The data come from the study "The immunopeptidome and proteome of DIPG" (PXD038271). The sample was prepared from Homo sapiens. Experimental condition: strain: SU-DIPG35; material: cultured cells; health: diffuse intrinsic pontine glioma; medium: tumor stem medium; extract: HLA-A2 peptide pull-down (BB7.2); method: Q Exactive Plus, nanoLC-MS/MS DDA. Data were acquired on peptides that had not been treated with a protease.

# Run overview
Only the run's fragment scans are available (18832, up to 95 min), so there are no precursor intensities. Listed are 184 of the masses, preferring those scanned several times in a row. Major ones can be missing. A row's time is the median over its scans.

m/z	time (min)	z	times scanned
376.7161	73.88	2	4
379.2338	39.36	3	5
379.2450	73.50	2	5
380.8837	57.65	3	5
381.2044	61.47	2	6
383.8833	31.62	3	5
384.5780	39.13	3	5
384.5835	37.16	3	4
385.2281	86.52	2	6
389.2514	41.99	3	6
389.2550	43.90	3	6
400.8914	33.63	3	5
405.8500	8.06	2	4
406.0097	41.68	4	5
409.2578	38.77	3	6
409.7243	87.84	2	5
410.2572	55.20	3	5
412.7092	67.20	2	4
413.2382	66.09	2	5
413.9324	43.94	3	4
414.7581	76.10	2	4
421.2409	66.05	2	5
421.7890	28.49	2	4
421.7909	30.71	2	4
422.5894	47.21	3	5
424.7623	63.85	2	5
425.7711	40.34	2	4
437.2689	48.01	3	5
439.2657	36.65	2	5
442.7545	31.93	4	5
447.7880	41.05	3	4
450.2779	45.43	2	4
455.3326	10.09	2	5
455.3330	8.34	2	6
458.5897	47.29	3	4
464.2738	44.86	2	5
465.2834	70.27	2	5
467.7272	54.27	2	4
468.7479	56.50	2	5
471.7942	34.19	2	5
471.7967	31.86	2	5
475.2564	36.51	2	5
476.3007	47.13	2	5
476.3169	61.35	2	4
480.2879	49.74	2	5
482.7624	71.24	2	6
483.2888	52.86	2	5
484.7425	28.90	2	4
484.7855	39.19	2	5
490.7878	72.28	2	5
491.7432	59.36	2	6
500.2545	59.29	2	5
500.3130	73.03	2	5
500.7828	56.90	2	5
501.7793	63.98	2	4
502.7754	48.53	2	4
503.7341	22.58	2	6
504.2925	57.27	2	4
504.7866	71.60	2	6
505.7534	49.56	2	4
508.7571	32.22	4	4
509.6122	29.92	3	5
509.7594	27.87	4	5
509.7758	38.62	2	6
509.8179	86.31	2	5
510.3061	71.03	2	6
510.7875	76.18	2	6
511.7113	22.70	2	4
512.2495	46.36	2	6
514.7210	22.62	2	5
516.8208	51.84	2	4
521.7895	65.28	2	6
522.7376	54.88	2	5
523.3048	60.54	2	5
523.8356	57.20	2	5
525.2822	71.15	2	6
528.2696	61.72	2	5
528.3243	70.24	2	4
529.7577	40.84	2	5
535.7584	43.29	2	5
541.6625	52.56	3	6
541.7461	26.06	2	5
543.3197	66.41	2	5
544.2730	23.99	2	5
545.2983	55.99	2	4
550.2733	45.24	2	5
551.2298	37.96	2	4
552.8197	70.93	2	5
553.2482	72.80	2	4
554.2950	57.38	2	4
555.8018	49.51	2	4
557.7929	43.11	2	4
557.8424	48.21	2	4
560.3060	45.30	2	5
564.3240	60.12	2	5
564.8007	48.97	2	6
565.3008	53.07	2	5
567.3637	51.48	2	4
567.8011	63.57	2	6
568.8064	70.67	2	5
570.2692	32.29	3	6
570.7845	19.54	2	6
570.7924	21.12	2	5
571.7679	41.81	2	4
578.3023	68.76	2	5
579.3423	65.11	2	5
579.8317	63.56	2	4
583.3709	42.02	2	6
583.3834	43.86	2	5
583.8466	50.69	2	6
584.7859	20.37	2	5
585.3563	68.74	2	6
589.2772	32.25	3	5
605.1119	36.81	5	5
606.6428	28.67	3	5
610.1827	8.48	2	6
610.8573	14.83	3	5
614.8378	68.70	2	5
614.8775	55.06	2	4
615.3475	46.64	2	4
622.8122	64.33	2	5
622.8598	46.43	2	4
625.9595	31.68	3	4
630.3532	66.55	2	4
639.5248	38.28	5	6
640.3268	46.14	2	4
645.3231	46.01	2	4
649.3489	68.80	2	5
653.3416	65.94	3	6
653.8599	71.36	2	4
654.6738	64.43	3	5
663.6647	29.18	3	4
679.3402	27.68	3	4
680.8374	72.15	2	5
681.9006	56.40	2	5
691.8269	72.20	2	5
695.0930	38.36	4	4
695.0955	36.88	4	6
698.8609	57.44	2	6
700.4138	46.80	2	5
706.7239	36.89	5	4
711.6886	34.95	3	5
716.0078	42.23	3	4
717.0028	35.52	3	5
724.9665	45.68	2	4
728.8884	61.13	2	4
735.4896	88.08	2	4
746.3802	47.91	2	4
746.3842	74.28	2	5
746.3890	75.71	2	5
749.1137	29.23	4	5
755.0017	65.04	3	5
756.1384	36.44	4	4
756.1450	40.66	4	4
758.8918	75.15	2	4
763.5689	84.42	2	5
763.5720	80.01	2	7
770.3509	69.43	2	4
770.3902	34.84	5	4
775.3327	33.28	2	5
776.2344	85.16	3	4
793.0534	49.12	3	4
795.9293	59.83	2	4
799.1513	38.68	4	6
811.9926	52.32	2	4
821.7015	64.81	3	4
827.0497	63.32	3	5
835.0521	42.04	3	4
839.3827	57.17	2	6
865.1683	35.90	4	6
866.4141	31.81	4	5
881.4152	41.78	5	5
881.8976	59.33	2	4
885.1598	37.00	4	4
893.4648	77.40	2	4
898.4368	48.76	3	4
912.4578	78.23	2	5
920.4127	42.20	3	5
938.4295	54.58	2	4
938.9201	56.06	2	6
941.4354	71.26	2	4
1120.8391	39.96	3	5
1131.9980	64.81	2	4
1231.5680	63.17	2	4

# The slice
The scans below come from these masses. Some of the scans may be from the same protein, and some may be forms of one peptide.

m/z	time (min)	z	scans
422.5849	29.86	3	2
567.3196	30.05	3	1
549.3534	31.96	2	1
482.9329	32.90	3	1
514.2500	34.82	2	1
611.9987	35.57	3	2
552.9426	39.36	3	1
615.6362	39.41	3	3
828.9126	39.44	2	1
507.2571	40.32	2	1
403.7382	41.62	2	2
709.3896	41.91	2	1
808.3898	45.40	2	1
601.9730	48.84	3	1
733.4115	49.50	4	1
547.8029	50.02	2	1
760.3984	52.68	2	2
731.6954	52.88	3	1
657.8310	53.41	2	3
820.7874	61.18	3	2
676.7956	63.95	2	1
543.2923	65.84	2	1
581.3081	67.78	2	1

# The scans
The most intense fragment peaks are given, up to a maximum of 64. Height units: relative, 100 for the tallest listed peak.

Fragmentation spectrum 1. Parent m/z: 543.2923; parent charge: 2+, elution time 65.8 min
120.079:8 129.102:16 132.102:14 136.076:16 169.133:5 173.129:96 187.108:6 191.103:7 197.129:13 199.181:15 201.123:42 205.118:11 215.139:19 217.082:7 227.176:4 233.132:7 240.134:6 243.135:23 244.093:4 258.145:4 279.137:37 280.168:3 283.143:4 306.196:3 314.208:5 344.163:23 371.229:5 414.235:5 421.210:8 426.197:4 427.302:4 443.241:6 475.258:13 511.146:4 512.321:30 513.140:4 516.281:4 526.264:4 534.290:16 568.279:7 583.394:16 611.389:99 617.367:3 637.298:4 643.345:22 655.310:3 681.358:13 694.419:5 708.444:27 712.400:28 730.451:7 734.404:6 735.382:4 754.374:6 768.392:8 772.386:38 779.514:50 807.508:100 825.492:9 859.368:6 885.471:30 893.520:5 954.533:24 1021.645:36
Marked peaks:
173.13: a2
201.12: b2
772.39: y6
885.47: y7
643.35: y5
136.08: imm(Y)
534.29: precursor-H2O++
205.12: y2
120.08: imm(F)
421.21: int EKY
568.28: int EKYF
187.11: y2-H2O
754.37: y6-H2O
443.24: y7++
734.40: b6
371.23: int IEK
314.21: b3
526.26: int KYFS
Leading candidate: SLIEKYFSV
Certainty: confident
Lower-ranked matches: none close
Apparently also in the isolation window: RLLEVPVM(ox)L, 2+, precursor 543.32. Ions: y1 132.10, y2 279.14, y4 475.26, b4 512.32, b5 611.39, b6 708.44, b7 807.51

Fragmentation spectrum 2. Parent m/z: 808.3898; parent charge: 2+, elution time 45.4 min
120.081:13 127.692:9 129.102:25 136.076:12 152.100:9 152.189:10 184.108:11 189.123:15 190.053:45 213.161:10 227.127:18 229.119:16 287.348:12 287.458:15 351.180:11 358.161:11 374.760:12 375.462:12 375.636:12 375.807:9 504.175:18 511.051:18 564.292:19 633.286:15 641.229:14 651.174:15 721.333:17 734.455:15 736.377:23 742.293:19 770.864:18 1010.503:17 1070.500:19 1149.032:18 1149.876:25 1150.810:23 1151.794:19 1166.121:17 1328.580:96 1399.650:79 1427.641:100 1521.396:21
Marked peaks:
1427.64: b12
1328.58: b11
1399.65: a12
190.05: b1
1070.50: b9
742.29: b6
504.18: b4
770.86: b13++
189.12: y2
641.23: b5
358.16: int VEE
Leading candidate: (ac)-M(ox)ENAHTKTVEEVLG
Certainty: confident
Lower-ranked matches: none close

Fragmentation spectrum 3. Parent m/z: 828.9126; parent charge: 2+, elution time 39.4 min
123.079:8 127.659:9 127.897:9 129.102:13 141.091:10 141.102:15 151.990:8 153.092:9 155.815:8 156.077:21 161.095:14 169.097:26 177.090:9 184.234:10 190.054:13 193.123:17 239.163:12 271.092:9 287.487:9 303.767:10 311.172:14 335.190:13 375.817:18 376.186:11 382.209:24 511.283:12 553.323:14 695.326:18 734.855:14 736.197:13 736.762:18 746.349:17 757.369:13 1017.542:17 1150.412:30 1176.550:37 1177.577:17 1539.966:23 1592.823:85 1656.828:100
Marked peaks:
1656.83: precursor
1176.55: y10
169.10: b2
382.21: b4
156.08: y1
695.33: y12++
746.35: y6
141.10: a2
311.17: int PVN
511.28: b10-H2O++
Leading candidate: APVNVTTEVKSVEM(ox)H
Certainty: probable
Lower-ranked matches: none close

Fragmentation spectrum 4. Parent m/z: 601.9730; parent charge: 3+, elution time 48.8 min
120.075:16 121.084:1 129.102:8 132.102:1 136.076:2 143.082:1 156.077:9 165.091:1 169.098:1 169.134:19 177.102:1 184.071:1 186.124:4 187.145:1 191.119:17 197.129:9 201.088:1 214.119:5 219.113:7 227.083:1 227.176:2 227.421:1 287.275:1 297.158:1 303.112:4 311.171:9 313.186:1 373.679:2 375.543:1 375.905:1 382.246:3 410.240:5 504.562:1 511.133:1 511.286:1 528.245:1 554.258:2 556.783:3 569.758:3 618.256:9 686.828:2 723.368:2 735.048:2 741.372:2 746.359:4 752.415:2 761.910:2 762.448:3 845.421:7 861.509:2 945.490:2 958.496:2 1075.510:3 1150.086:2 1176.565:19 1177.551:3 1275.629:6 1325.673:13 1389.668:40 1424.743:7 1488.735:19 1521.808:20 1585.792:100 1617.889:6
Marked peaks:
1585.79: y14
1389.67: y12
1176.57: y10
169.13: int PV-CO
1488.74: y13
191.12: a2
1325.67: y12-CH4SO
197.13: int PV
311.17: int PVN
618.26: y5
156.08: y1
219.11: b2
1424.74: y13-CH4SO
845.42: y7
1275.63: y11
410.24: int PVNV
214.12: int VN
186.12: int VN-CO
303.11: y2
1075.51: y9
373.68: y6++
554.26: y5-CH4SO
686.83: y12-NH3++
169.10: int AP
511.29: int PVNVT
313.19: int VNV
Leading candidate: FAPVNVTTEVKSVEM(ox)H
Certainty: confident
Lower-ranked matches: none close

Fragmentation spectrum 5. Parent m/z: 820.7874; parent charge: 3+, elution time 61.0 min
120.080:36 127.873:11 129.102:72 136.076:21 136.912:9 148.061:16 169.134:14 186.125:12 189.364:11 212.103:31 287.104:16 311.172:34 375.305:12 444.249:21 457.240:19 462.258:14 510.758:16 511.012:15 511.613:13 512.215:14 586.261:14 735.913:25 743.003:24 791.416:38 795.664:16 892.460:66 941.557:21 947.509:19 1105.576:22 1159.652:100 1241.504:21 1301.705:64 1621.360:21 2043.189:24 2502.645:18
Marked peaks:
1159.65: b11
892.46: y8
1301.71: y12
791.42: y7
120.08: imm(F)
311.17: int PVN
1105.58: y10
941.56: b9
444.25: y4-H2O
148.06: y1
462.26: y4
Leading candidate: VLKPGM(ox)VVTFAPVNVTTEVKSVE
Certainty: probable
Lower-ranked matches: none close

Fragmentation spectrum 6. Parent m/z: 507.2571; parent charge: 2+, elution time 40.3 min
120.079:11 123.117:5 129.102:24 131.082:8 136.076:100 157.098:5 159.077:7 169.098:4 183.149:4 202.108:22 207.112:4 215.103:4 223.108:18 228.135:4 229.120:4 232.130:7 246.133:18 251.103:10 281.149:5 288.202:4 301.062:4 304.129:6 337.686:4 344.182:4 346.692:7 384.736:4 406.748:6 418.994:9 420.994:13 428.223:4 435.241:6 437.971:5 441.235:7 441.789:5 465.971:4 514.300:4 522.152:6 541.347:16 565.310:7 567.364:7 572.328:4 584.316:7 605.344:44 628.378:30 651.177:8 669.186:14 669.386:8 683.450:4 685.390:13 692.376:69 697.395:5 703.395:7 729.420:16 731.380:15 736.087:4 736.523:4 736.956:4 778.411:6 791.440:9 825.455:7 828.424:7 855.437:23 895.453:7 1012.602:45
Marked peaks:
136.08: imm(Y)
692.38: y6
605.34: y5
628.38: y6-CH4SO
855.44: y7
541.35: y5-CH4SO
791.44: y7-CH4SO
131.08: a2
159.08: b2
346.69: y6++
304.13: b3-H2O
435.24: y3
428.22: y7++
288.20: y2
337.69: y6-H2O++
Leading candidate: ASYSGLM(ox)RI
Certainty: confident
Lower-ranked matches: none close

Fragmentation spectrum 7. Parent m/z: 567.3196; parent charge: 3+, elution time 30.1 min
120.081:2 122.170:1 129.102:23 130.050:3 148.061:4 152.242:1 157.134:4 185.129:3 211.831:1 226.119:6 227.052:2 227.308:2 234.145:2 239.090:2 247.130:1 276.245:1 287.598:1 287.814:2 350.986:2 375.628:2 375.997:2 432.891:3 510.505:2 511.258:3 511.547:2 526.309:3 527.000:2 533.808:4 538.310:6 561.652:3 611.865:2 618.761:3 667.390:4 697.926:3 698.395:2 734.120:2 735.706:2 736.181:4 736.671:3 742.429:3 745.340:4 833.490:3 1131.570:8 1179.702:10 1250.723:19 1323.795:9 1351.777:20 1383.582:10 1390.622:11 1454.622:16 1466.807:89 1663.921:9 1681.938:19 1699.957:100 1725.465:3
Marked peaks:
1466.81: b14
1351.78: b13
1250.72: b12
1179.70: b11
533.81: b10++
157.13: a2
667.39: b13-H2O++
185.13: b2
561.65: precursor-NH3+++
234.15: y2
Leading candidate: AIRQRSLGPSLATDKS
Certainty: probable
Lower-ranked matches: none close

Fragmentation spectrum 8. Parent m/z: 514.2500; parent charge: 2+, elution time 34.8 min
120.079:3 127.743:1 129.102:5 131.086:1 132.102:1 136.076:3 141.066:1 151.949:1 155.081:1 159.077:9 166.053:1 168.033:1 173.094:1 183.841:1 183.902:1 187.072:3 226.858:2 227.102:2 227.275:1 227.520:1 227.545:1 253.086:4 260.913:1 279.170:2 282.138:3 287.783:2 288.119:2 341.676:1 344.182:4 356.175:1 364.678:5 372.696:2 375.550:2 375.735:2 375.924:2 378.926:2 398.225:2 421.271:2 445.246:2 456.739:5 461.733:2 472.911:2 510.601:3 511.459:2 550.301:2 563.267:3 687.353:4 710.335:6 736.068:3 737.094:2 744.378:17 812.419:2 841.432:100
Marked peaks:
841.43: y7
744.38: y6
159.08: a2
710.34: int PGHRDF
456.74: y8++
687.35: y5
344.18: y5++
187.07: b2
120.08: imm(F)
563.27: int PGHRD
550.30: y4
279.17: y2
372.70: y6++
132.10: y1
155.08: int PG
Leading candidate: DAPGHRDFI
Certainty: confident
Lower-ranked matches: none close

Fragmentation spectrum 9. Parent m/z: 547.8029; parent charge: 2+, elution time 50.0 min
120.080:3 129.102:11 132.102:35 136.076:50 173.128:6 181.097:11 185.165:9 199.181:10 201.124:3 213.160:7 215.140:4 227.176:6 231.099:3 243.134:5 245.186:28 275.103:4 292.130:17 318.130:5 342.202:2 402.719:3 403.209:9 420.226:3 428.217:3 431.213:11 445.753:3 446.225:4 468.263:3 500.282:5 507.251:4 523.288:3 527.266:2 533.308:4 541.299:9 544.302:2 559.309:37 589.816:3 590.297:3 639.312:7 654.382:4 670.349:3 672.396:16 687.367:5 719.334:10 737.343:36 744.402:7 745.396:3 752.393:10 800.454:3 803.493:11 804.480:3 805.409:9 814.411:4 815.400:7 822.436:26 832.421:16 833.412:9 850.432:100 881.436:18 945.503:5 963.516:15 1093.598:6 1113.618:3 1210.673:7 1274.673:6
Marked peaks:
850.43: b7
136.08: imm(Y)
737.34: b6
132.10: y1
245.19: y2
822.44: a7
292.13: b2
832.42: b7-H2O
963.52: b8
431.21: int STEL
803.49: y7
719.33: b6-H2O
833.41: b7-NH3
227.18: y2-H2O
945.50: b8-H2O
243.13: int EL
318.13: int STE
275.10: b2-NH3
507.25: b4
446.23: int KSTE
215.14: int EL-CO
420.23: b3
231.10: int TE
590.30: b5-H2O
Leading candidate: YQKSTELLI
Certainty: confident
Lower-ranked matches: none close

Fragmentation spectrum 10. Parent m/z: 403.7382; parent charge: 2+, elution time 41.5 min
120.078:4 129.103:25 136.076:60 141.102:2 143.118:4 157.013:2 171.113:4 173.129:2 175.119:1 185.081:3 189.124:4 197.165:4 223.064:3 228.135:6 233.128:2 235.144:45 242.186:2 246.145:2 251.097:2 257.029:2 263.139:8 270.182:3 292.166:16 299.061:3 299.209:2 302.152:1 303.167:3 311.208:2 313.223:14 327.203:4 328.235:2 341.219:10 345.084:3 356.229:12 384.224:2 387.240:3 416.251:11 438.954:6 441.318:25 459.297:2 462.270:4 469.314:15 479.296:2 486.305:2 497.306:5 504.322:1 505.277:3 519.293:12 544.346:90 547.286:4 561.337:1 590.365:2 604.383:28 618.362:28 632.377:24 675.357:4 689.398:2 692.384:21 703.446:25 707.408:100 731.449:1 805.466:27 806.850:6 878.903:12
Marked peaks:
707.41: y7
544.35: y6
136.08: imm(Y)
235.14: a2
618.36: b6
703.45: a7
292.17: int YK
356.23: int KIGG
416.25: y5
341.22: int IGGI
263.14: b2
228.14: y3-H2O
189.12: y2
462.27: int YKIG
171.11: y2-H2O
303.17: y4
246.15: y3
242.19: int KI
299.21: int KIG
590.37: a6
486.31: b4-H2O
731.45: b7
504.32: b4
561.34: b5
Leading candidate: VYKIGGIG
Certainty: confident
Lower-ranked matches: none close

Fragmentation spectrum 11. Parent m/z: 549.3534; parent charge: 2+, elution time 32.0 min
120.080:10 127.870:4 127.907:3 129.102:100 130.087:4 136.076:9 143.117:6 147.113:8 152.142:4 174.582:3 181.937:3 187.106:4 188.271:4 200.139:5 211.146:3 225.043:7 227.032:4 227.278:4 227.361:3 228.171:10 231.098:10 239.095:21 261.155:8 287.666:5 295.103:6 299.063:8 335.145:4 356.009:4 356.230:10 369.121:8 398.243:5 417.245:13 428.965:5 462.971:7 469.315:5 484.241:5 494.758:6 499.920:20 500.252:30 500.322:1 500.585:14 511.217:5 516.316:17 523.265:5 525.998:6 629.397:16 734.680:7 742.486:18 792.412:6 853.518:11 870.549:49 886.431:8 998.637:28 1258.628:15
Marked peaks:
129.10: y1-H2O
870.55: y8
998.64: y9
742.49: y7
516.32: y5
629.40: y6
417.25: y4
853.52: y8-NH3
356.23: b3
228.17: b2
147.11: y1
261.16: y2
469.32: b4
130.09: y1-NH3
211.15: b2-NH3
Leading candidate: VKQLIVGVNK
Certainty: confident
Lower-ranked matches: none close

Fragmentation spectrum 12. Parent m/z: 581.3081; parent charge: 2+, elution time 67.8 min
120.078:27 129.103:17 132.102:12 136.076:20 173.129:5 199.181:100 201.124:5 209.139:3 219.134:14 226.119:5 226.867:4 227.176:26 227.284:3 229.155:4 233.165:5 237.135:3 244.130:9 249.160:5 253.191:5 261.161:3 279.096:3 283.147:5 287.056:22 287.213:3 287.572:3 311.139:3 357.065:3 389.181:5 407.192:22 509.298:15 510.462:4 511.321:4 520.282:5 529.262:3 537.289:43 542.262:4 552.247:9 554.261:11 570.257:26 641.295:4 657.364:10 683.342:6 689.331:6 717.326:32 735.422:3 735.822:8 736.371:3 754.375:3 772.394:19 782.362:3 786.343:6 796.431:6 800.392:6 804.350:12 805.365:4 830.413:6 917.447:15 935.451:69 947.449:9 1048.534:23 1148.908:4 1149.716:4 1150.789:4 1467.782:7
Marked peaks:
199.18: a2
935.45: y7
570.26: int YDKY
227.18: b2
1048.53: y8
407.19: int YDK
136.08: imm(Y)
772.39: y6
917.45: y7-H2O
219.13: y2
132.10: y1
554.26: int DKYF
657.36: y5
244.13: int DK
796.43: b6
201.12: y2-H2O
283.15: int YF-CO
754.38: y6-H2O
529.26: y4
279.10: int YD
311.14: int YF
Leading candidate: ILYDKYFSL
Certainty: confident
Lower-ranked matches: none close

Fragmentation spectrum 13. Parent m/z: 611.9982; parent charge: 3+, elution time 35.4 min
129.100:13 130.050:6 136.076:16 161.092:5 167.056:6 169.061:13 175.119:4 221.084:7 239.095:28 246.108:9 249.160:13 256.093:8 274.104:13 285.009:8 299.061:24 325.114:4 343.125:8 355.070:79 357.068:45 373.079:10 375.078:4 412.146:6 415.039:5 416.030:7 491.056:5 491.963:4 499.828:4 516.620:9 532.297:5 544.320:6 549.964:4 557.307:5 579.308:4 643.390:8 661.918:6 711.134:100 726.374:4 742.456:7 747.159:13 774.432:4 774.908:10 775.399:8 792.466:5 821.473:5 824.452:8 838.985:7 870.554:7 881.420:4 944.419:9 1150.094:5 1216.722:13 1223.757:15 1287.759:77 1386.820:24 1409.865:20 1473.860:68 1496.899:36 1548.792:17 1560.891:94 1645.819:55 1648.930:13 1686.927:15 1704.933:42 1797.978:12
Marked peaks:
1560.89: y14
1287.76: y11
1473.86: y13
1704.93: y16
1496.90: y14-CH4SO
1386.82: y12
1409.87: y13-CH4SO
1223.76: y11-CH4SO
1686.93: y16-H2O
1216.72: y10
274.10: b3
169.06: b2-H2O
246.11: a3
343.13: b4-H2O
643.39: y5
256.09: b3-H2O
870.55: y7
742.46: y6
544.32: y4
130.05: b1
175.12: y1
499.83: y8++
Leading candidate: (ac)-SGSSSVAAM(ox)KKVVQQLR
Certainty: confident
Lower-ranked matches: none close

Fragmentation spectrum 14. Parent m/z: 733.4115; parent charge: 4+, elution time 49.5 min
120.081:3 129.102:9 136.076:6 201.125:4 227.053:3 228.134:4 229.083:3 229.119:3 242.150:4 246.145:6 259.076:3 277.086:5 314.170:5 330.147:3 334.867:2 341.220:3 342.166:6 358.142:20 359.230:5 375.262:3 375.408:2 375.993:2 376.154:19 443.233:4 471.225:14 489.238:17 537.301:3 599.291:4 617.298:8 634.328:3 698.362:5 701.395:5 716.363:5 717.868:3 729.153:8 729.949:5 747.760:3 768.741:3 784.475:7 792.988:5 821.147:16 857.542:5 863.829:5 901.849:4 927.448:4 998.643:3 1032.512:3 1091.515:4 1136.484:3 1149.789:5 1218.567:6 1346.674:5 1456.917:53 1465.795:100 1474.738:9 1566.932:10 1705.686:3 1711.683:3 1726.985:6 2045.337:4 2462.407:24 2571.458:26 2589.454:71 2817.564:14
Marked peaks:
2589.45: y21
1456.92: y12
2571.46: y21-H2O
821.15: y20+++
2817.56: y23
1566.93: y13-H2O
1474.74: b12
729.15: precursor-NH3++++
784.48: y13-NH3++
342.17: b3
1218.57: b10
136.08: imm(Y)
1346.67: b11
863.83: y21+++
792.99: y13++
314.17: a3
927.45: b8
242.15: int IQ
201.13: int DI-CO
229.08: b2
998.64: y8
120.08: imm(F)
229.12: int DI
Leading candidate: (ac)-ADIQTERAYQKQPTIFQNKKRVLL
Certainty: probable
Lower-ranked matches: none close

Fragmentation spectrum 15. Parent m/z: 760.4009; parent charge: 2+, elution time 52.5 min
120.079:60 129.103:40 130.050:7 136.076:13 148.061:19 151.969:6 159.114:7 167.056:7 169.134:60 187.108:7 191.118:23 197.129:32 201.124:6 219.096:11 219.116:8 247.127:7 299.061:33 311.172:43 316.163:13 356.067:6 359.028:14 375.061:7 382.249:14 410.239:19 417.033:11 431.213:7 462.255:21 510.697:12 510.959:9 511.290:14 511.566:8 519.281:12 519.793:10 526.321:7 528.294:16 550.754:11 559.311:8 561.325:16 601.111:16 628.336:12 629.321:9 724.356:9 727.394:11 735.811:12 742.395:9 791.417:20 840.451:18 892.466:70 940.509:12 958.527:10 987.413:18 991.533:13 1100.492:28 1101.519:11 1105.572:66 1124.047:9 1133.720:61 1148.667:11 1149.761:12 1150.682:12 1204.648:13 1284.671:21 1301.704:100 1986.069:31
Against scan 4, the neutral mass is about 284.11 Da lighter. Recurring here: scan 4's b2. Moved by the same mass: scan 4's y7 to 561.33 (y5 here), y9 to 791.42 (y7 here), y10 to 892.47 (y8 here), y11 to 991.53 (y9 here), y12 to 1105.57 (y10 here).
Marked peaks:
1301.70: y12
892.47: y8
1105.57: y10
120.08: imm(F)
311.17: int PVN
191.12: a2
1284.67: y12-NH3
462.26: y4
791.42: y7
148.06: y1
410.24: int PVNV
561.33: y5
511.29: int PVNVT
991.53: y9
316.16: b3
1204.65: y11
628.34: b6
219.12: b2
431.21: int VTTE
130.05: y1-H2O
247.13: y2
Leading candidate: FAPVNVTTEVKSVE
Certainty: confident
Lower-ranked matches: none close

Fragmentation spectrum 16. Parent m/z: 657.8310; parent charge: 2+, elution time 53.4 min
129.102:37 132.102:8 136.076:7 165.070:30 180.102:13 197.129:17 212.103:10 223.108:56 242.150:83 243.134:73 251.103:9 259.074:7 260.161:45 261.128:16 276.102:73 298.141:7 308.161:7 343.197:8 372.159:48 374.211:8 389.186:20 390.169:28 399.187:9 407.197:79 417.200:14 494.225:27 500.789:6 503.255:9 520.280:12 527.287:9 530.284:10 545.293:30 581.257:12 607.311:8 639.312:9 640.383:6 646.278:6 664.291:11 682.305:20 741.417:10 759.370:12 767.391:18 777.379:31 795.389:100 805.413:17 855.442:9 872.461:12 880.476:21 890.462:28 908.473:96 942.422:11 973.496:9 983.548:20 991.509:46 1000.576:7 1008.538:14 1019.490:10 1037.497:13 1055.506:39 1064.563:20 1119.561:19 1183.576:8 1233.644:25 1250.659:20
Marked peaks:
795.39: b7
908.47: b8
242.15: y2-H2O
407.20: y3
243.13: y2-NH3
276.10: int M(ox)Q
223.11: a2
991.51: b9-CH4SO
260.16: y2
1055.51: b9
777.38: b7-H2O
890.46: b8-H2O
390.17: y3-NH3
494.23: b4
880.48: a8
1064.56: y9
682.31: b6
389.19: y3-H2O
767.39: a7
261.13: int IM(ox)
417.20: int DSTL
1037.50: b9-H2O
520.28: y4
581.26: b5
664.29: b6-H2O
503.26: y4-NH3
251.10: b2
343.20: y3-CH4SO
1183.58: b10
132.10: y1
374.21: int LIM(ox)
136.08: imm(Y)
Leading candidate: SYKDSTLIM(ox)QL
Certainty: confident
Lower-ranked matches: none close

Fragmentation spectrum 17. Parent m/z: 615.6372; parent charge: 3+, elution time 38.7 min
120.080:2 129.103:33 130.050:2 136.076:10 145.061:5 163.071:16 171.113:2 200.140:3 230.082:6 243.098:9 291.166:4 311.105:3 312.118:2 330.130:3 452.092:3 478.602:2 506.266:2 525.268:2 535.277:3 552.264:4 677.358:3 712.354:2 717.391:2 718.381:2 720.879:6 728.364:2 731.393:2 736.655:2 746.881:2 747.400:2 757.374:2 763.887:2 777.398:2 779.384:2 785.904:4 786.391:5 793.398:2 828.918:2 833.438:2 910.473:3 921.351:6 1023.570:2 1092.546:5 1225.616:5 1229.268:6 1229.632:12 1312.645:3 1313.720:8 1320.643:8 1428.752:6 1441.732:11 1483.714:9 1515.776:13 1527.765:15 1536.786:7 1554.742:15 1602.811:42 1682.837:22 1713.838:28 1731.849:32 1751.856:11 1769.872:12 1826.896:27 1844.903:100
Marked peaks:
1844.90: precursor
1602.81: y14
1731.85: y15
1713.84: y15-H2O
1682.84: b14
163.07: y2
1554.74: b13
1515.78: y13
1769.87: b15
1751.86: b15-H2O
136.08: imm(Y)
1483.71: b12
243.10: b2
1320.64: b11
1313.72: y11
1428.75: y12
145.06: y2-H2O
291.17: y3
200.14: int AK
330.13: b3
525.27: y5
312.12: b3-H2O
793.40: y14-NH3++
Leading candidate: (ac)-AESSDKLYRVEYAKSG
Certainty: confident
Lower-ranked matches: none close

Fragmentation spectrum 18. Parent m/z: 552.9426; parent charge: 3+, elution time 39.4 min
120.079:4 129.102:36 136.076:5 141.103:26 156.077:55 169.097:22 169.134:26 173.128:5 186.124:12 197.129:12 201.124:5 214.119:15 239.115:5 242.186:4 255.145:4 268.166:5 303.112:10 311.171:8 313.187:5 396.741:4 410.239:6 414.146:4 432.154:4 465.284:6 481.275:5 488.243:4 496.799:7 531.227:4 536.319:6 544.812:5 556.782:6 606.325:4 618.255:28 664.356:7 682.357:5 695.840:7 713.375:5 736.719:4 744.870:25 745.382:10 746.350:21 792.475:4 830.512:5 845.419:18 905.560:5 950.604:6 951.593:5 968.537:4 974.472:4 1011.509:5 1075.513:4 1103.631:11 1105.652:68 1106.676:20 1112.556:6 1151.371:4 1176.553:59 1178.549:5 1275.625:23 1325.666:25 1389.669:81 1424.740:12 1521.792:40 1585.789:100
The same neutral mass as scan 3, in a different charge state and at about the same time. The peaks in common include scan 3's b2, y1, y6 and y10.
Marked peaks:
1585.79: y14
1389.67: y12
1176.55: y10
156.08: y1
1521.79: y14-CH4SO
618.26: y5
169.13: int PV-CO
141.10: a2
1325.67: y12-CH4SO
744.87: y13++
1275.63: y11
169.10: b2
746.35: y6
845.42: y7
214.12: int VN
1424.74: y13-CH4SO
197.13: int PV
186.12: int VN-CO
303.11: y2
311.17: int PVN
1112.56: y10-CH4SO
410.24: int PVNV
481.28: b5
268.17: b3
1011.51: y9-CH4SO
239.12: y2-CH4SO
313.19: int VNV
414.15: y3-H2O
531.23: y4
1075.51: y9
432.15: y3
Leading candidate: APVNVTTEVKSVEM(ox)H
Certainty: confident
Lower-ranked matches: none close
Apparently also in the isolation window: ISLKQAPLVH, 2+, precursor 553.34. Ions: b2 201.12, y2 255.15, y4 465.28, y5 536.32, y7 792.48, y8 905.56, b9 950.60

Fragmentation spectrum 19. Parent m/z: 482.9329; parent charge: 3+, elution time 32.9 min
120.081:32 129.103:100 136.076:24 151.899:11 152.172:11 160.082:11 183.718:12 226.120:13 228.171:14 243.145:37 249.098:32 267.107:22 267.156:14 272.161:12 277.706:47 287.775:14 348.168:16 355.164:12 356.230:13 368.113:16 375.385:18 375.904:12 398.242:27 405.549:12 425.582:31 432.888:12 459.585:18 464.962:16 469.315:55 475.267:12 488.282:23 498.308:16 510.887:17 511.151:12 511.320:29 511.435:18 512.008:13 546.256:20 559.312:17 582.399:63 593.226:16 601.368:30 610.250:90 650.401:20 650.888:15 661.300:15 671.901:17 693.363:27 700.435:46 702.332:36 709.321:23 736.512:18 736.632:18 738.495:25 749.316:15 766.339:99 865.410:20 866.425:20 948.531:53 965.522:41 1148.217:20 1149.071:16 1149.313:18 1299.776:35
Against scan 11, this peptide measures about 349.08 Da heavier. Shared peaks include that scan's b2, b3 and b4. Shifted by that mass: that scan's y2 to 610.25 (y5 here), y4 to 766.34 (y7 here), y5 to 865.41 (y8 here).
Marked peaks:
766.34: y7
610.25: y5
582.40: b5
469.32: b4
738.50: b7
709.32: y6
546.26: y5-CH4SO
865.41: y8
593.23: y5-NH3
368.11: y3
749.32: y7-NH3
228.17: b2
356.23: b3
355.16: y6++
Leading candidate: VKQLIVGVNKM(ox)DS
Certainty: confident
Lower-ranked matches: none close

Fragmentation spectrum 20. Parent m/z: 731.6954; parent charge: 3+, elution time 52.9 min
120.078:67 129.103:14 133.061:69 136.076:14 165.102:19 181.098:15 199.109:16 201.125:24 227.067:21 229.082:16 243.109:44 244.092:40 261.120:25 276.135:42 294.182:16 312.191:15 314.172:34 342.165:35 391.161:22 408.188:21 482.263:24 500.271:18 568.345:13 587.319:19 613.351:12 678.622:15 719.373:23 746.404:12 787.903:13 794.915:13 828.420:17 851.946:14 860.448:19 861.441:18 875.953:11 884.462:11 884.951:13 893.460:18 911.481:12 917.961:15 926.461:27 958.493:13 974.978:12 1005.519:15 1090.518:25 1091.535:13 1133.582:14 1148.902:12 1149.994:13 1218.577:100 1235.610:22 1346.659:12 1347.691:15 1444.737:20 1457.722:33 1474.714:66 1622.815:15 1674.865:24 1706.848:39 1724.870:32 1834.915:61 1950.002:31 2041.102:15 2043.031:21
Compared with scan 14, this peptide measures about 737.55 Da lighter. The peaks in common include scan 14's b2, b3, b10, b11 and b12. Shifted by that mass: that scan's y12 to 719.37 (y6 here).
Marked peaks:
1218.58: b10
133.06: y1
120.08: imm(F)
1474.71: b12
1834.92: y15-NH3
243.11: y2-H2O
276.14: int FQ
244.09: y2-NH3
1706.85: y14-NH3
342.17: b3
314.17: a3
926.46: y15++
261.12: y2
1090.52: b9
719.37: y6
391.16: y3-NH3
408.19: y3
2043.03: b17-H2O
587.32: int PTIFQ
893.46: b15++
294.18: int PTI-H2O
199.11: int PT
229.08: b2
917.96: y15-NH3++
181.10: int PT-H2O
1622.82: y13
312.19: int PTI
136.08: imm(Y)
884.95: b15-NH3++
958.49: y8-NH3
1346.66: b11
884.46: b15-H2O++
Leading candidate: (ac)-ADIQTERAYQKQPTIFQN
Certainty: confident
Lower-ranked matches: none close

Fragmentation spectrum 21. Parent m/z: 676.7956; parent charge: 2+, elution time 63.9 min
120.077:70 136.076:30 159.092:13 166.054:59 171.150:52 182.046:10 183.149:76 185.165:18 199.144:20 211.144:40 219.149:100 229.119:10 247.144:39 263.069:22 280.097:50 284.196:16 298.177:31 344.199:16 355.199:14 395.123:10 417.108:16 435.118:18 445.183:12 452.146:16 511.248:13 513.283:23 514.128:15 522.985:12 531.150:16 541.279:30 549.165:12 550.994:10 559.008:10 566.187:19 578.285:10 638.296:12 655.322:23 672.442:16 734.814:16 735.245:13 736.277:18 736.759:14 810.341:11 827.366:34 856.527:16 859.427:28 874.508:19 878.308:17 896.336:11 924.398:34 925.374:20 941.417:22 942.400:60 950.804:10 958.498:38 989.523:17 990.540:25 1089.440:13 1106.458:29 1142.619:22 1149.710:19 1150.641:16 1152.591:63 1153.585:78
Marked peaks:
219.15: a2
166.05: y1
280.10: y2
247.14: b2
298.18: int PIS
541.28: int PISGW
1106.46: y10
655.32: int PISGWN
263.07: y2-NH3
566.19: y5
435.12: y4-NH3
878.31: y8-H2O
452.15: y4
344.20: b3
355.20: int PISG
159.09: imm(W)
735.25: y6-NH3
1089.44: y10-NH3
549.17: y5-NH3
445.18: int SGWN
395.12: y3
Leading candidate: FVPISGWNGDNM(ox)
Certainty: confident
Lower-ranked matches: none close

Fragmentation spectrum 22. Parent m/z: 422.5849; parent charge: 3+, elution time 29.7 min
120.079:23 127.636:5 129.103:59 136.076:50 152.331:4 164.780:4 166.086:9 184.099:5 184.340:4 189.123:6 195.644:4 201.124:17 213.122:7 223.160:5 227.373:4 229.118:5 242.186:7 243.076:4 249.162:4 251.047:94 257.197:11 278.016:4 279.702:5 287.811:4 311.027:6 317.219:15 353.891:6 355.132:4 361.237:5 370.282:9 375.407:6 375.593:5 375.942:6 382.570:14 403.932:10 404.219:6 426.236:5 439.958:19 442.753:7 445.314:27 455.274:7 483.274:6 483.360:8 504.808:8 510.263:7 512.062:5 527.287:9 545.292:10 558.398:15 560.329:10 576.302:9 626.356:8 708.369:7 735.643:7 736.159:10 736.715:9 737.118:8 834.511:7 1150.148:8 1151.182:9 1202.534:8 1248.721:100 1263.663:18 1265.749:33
Marked peaks:
136.08: imm(Y)
1265.75: precursor
445.31: y4
558.40: y5
317.22: y3
545.29: b5
560.33: y10-H2O++
527.29: b5-H2O
370.28: int IKK
504.81: y9++
455.27: y8++
189.12: y2
361.24: y6++
223.16: y4++
426.24: b4-H2O
279.70: y5++
Leading candidate: KEVSTYIKKIG
Certainty: confident
Lower-ranked matches: none close

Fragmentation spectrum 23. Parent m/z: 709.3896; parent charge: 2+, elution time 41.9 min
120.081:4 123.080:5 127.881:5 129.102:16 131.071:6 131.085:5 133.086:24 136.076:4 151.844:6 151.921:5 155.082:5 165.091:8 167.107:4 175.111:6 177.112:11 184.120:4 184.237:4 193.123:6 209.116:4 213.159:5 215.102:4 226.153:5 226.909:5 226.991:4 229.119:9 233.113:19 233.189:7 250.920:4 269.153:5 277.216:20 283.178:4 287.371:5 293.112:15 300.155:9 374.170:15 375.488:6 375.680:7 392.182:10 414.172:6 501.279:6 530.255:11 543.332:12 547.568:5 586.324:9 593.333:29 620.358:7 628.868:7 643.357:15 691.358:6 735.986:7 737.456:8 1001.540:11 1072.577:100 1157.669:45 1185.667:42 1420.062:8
Marked peaks:
1072.58: b11
1157.67: a12
1185.67: b12
593.33: b12++
233.11: y2
543.33: b5
1001.54: b10
501.28: b10++
155.08: b2
283.18: b3
120.08: imm(F)
215.10: y2-H2O
Leading candidate: GPKFLKSGDAAIVD
Certainty: probable
Lower-ranked matches: none close

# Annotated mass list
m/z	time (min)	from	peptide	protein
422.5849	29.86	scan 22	KEVSTYIKKIG	EEF1A1 (or a close relative)
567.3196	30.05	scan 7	AIRQRSLGPSLATDKS	TMX1
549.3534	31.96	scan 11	VKQLIVGVNK	EEF1A1 (or a close relative)
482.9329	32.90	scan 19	VKQLIVGVNKM(ox)DS	EEF1A1 (or a close relative)
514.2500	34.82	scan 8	DAPGHRDFI	EEF1A1 (or a close relative)
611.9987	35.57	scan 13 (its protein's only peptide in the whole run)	(ac)-SGSSSVAAM(ox)KKVVQQLR	GNG5 (rests on one peptide)
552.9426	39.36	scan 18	APVNVTTEVKSVEM(ox)H	EEF1A1 (or a close relative)
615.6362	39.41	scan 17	(ac)-AESSDKLYRVEYAKSG	PARP1
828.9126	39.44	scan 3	APVNVTTEVKSVEM(ox)H	EEF1A1 (or a close relative)
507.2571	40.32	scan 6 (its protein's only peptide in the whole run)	ASYSGLM(ox)RI	GPS1 (rests on one peptide)
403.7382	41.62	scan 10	VYKIGGIG	EEF1A1 (or a close relative)
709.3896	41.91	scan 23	GPKFLKSGDAAIVD	EEF1A1 (or a close relative)
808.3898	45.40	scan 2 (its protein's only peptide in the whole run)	(ac)-M(ox)ENAHTKTVEEVLG	ATP2A2 (rests on one peptide)
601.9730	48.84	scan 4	FAPVNVTTEVKSVEM(ox)H	EEF1A1 (or a close relative)
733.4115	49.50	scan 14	(ac)-ADIQTERAYQKQPTIFQNKKRVLL	RPS11
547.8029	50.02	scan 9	YQKSTELLI	H3-3A (or a close relative)
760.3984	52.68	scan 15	FAPVNVTTEVKSVE	EEF1A1 (or a close relative)
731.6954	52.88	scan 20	(ac)-ADIQTERAYQKQPTIFQN	RPS11
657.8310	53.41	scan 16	SYKDSTLIM(ox)QL	YWHAZ (or a close relative)
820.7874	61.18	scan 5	VLKPGM(ox)VVTFAPVNVTTEVKSVE	EEF1A1 (or a close relative)
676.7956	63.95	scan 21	FVPISGWNGDNM(ox)	EEF1A1 (or a close relative)
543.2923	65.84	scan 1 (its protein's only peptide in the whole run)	SLIEKYFSV	KPNA2 (rests on one peptide)
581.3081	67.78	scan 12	ILYDKYFSL	AKAP10

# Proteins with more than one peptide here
- Scans 3, 4, 5, 8, 10, 11, 15, 18, 19, 21, 22 and 23: 11 peptides of Elongation factor 1-alpha 1 (EEF1A1, P68104). These scans cover residues 91-99, 145-157, 172-182, 190-201, 253-260, 271-295 and 390-403 of its 462 residues. Each could also come from a close relative.
- Scans 14 and 20: 2 peptides of Small ribosomal subunit protein uS17 (RPS11, P62280). These scans cover residues 2-25 of its 158 residues.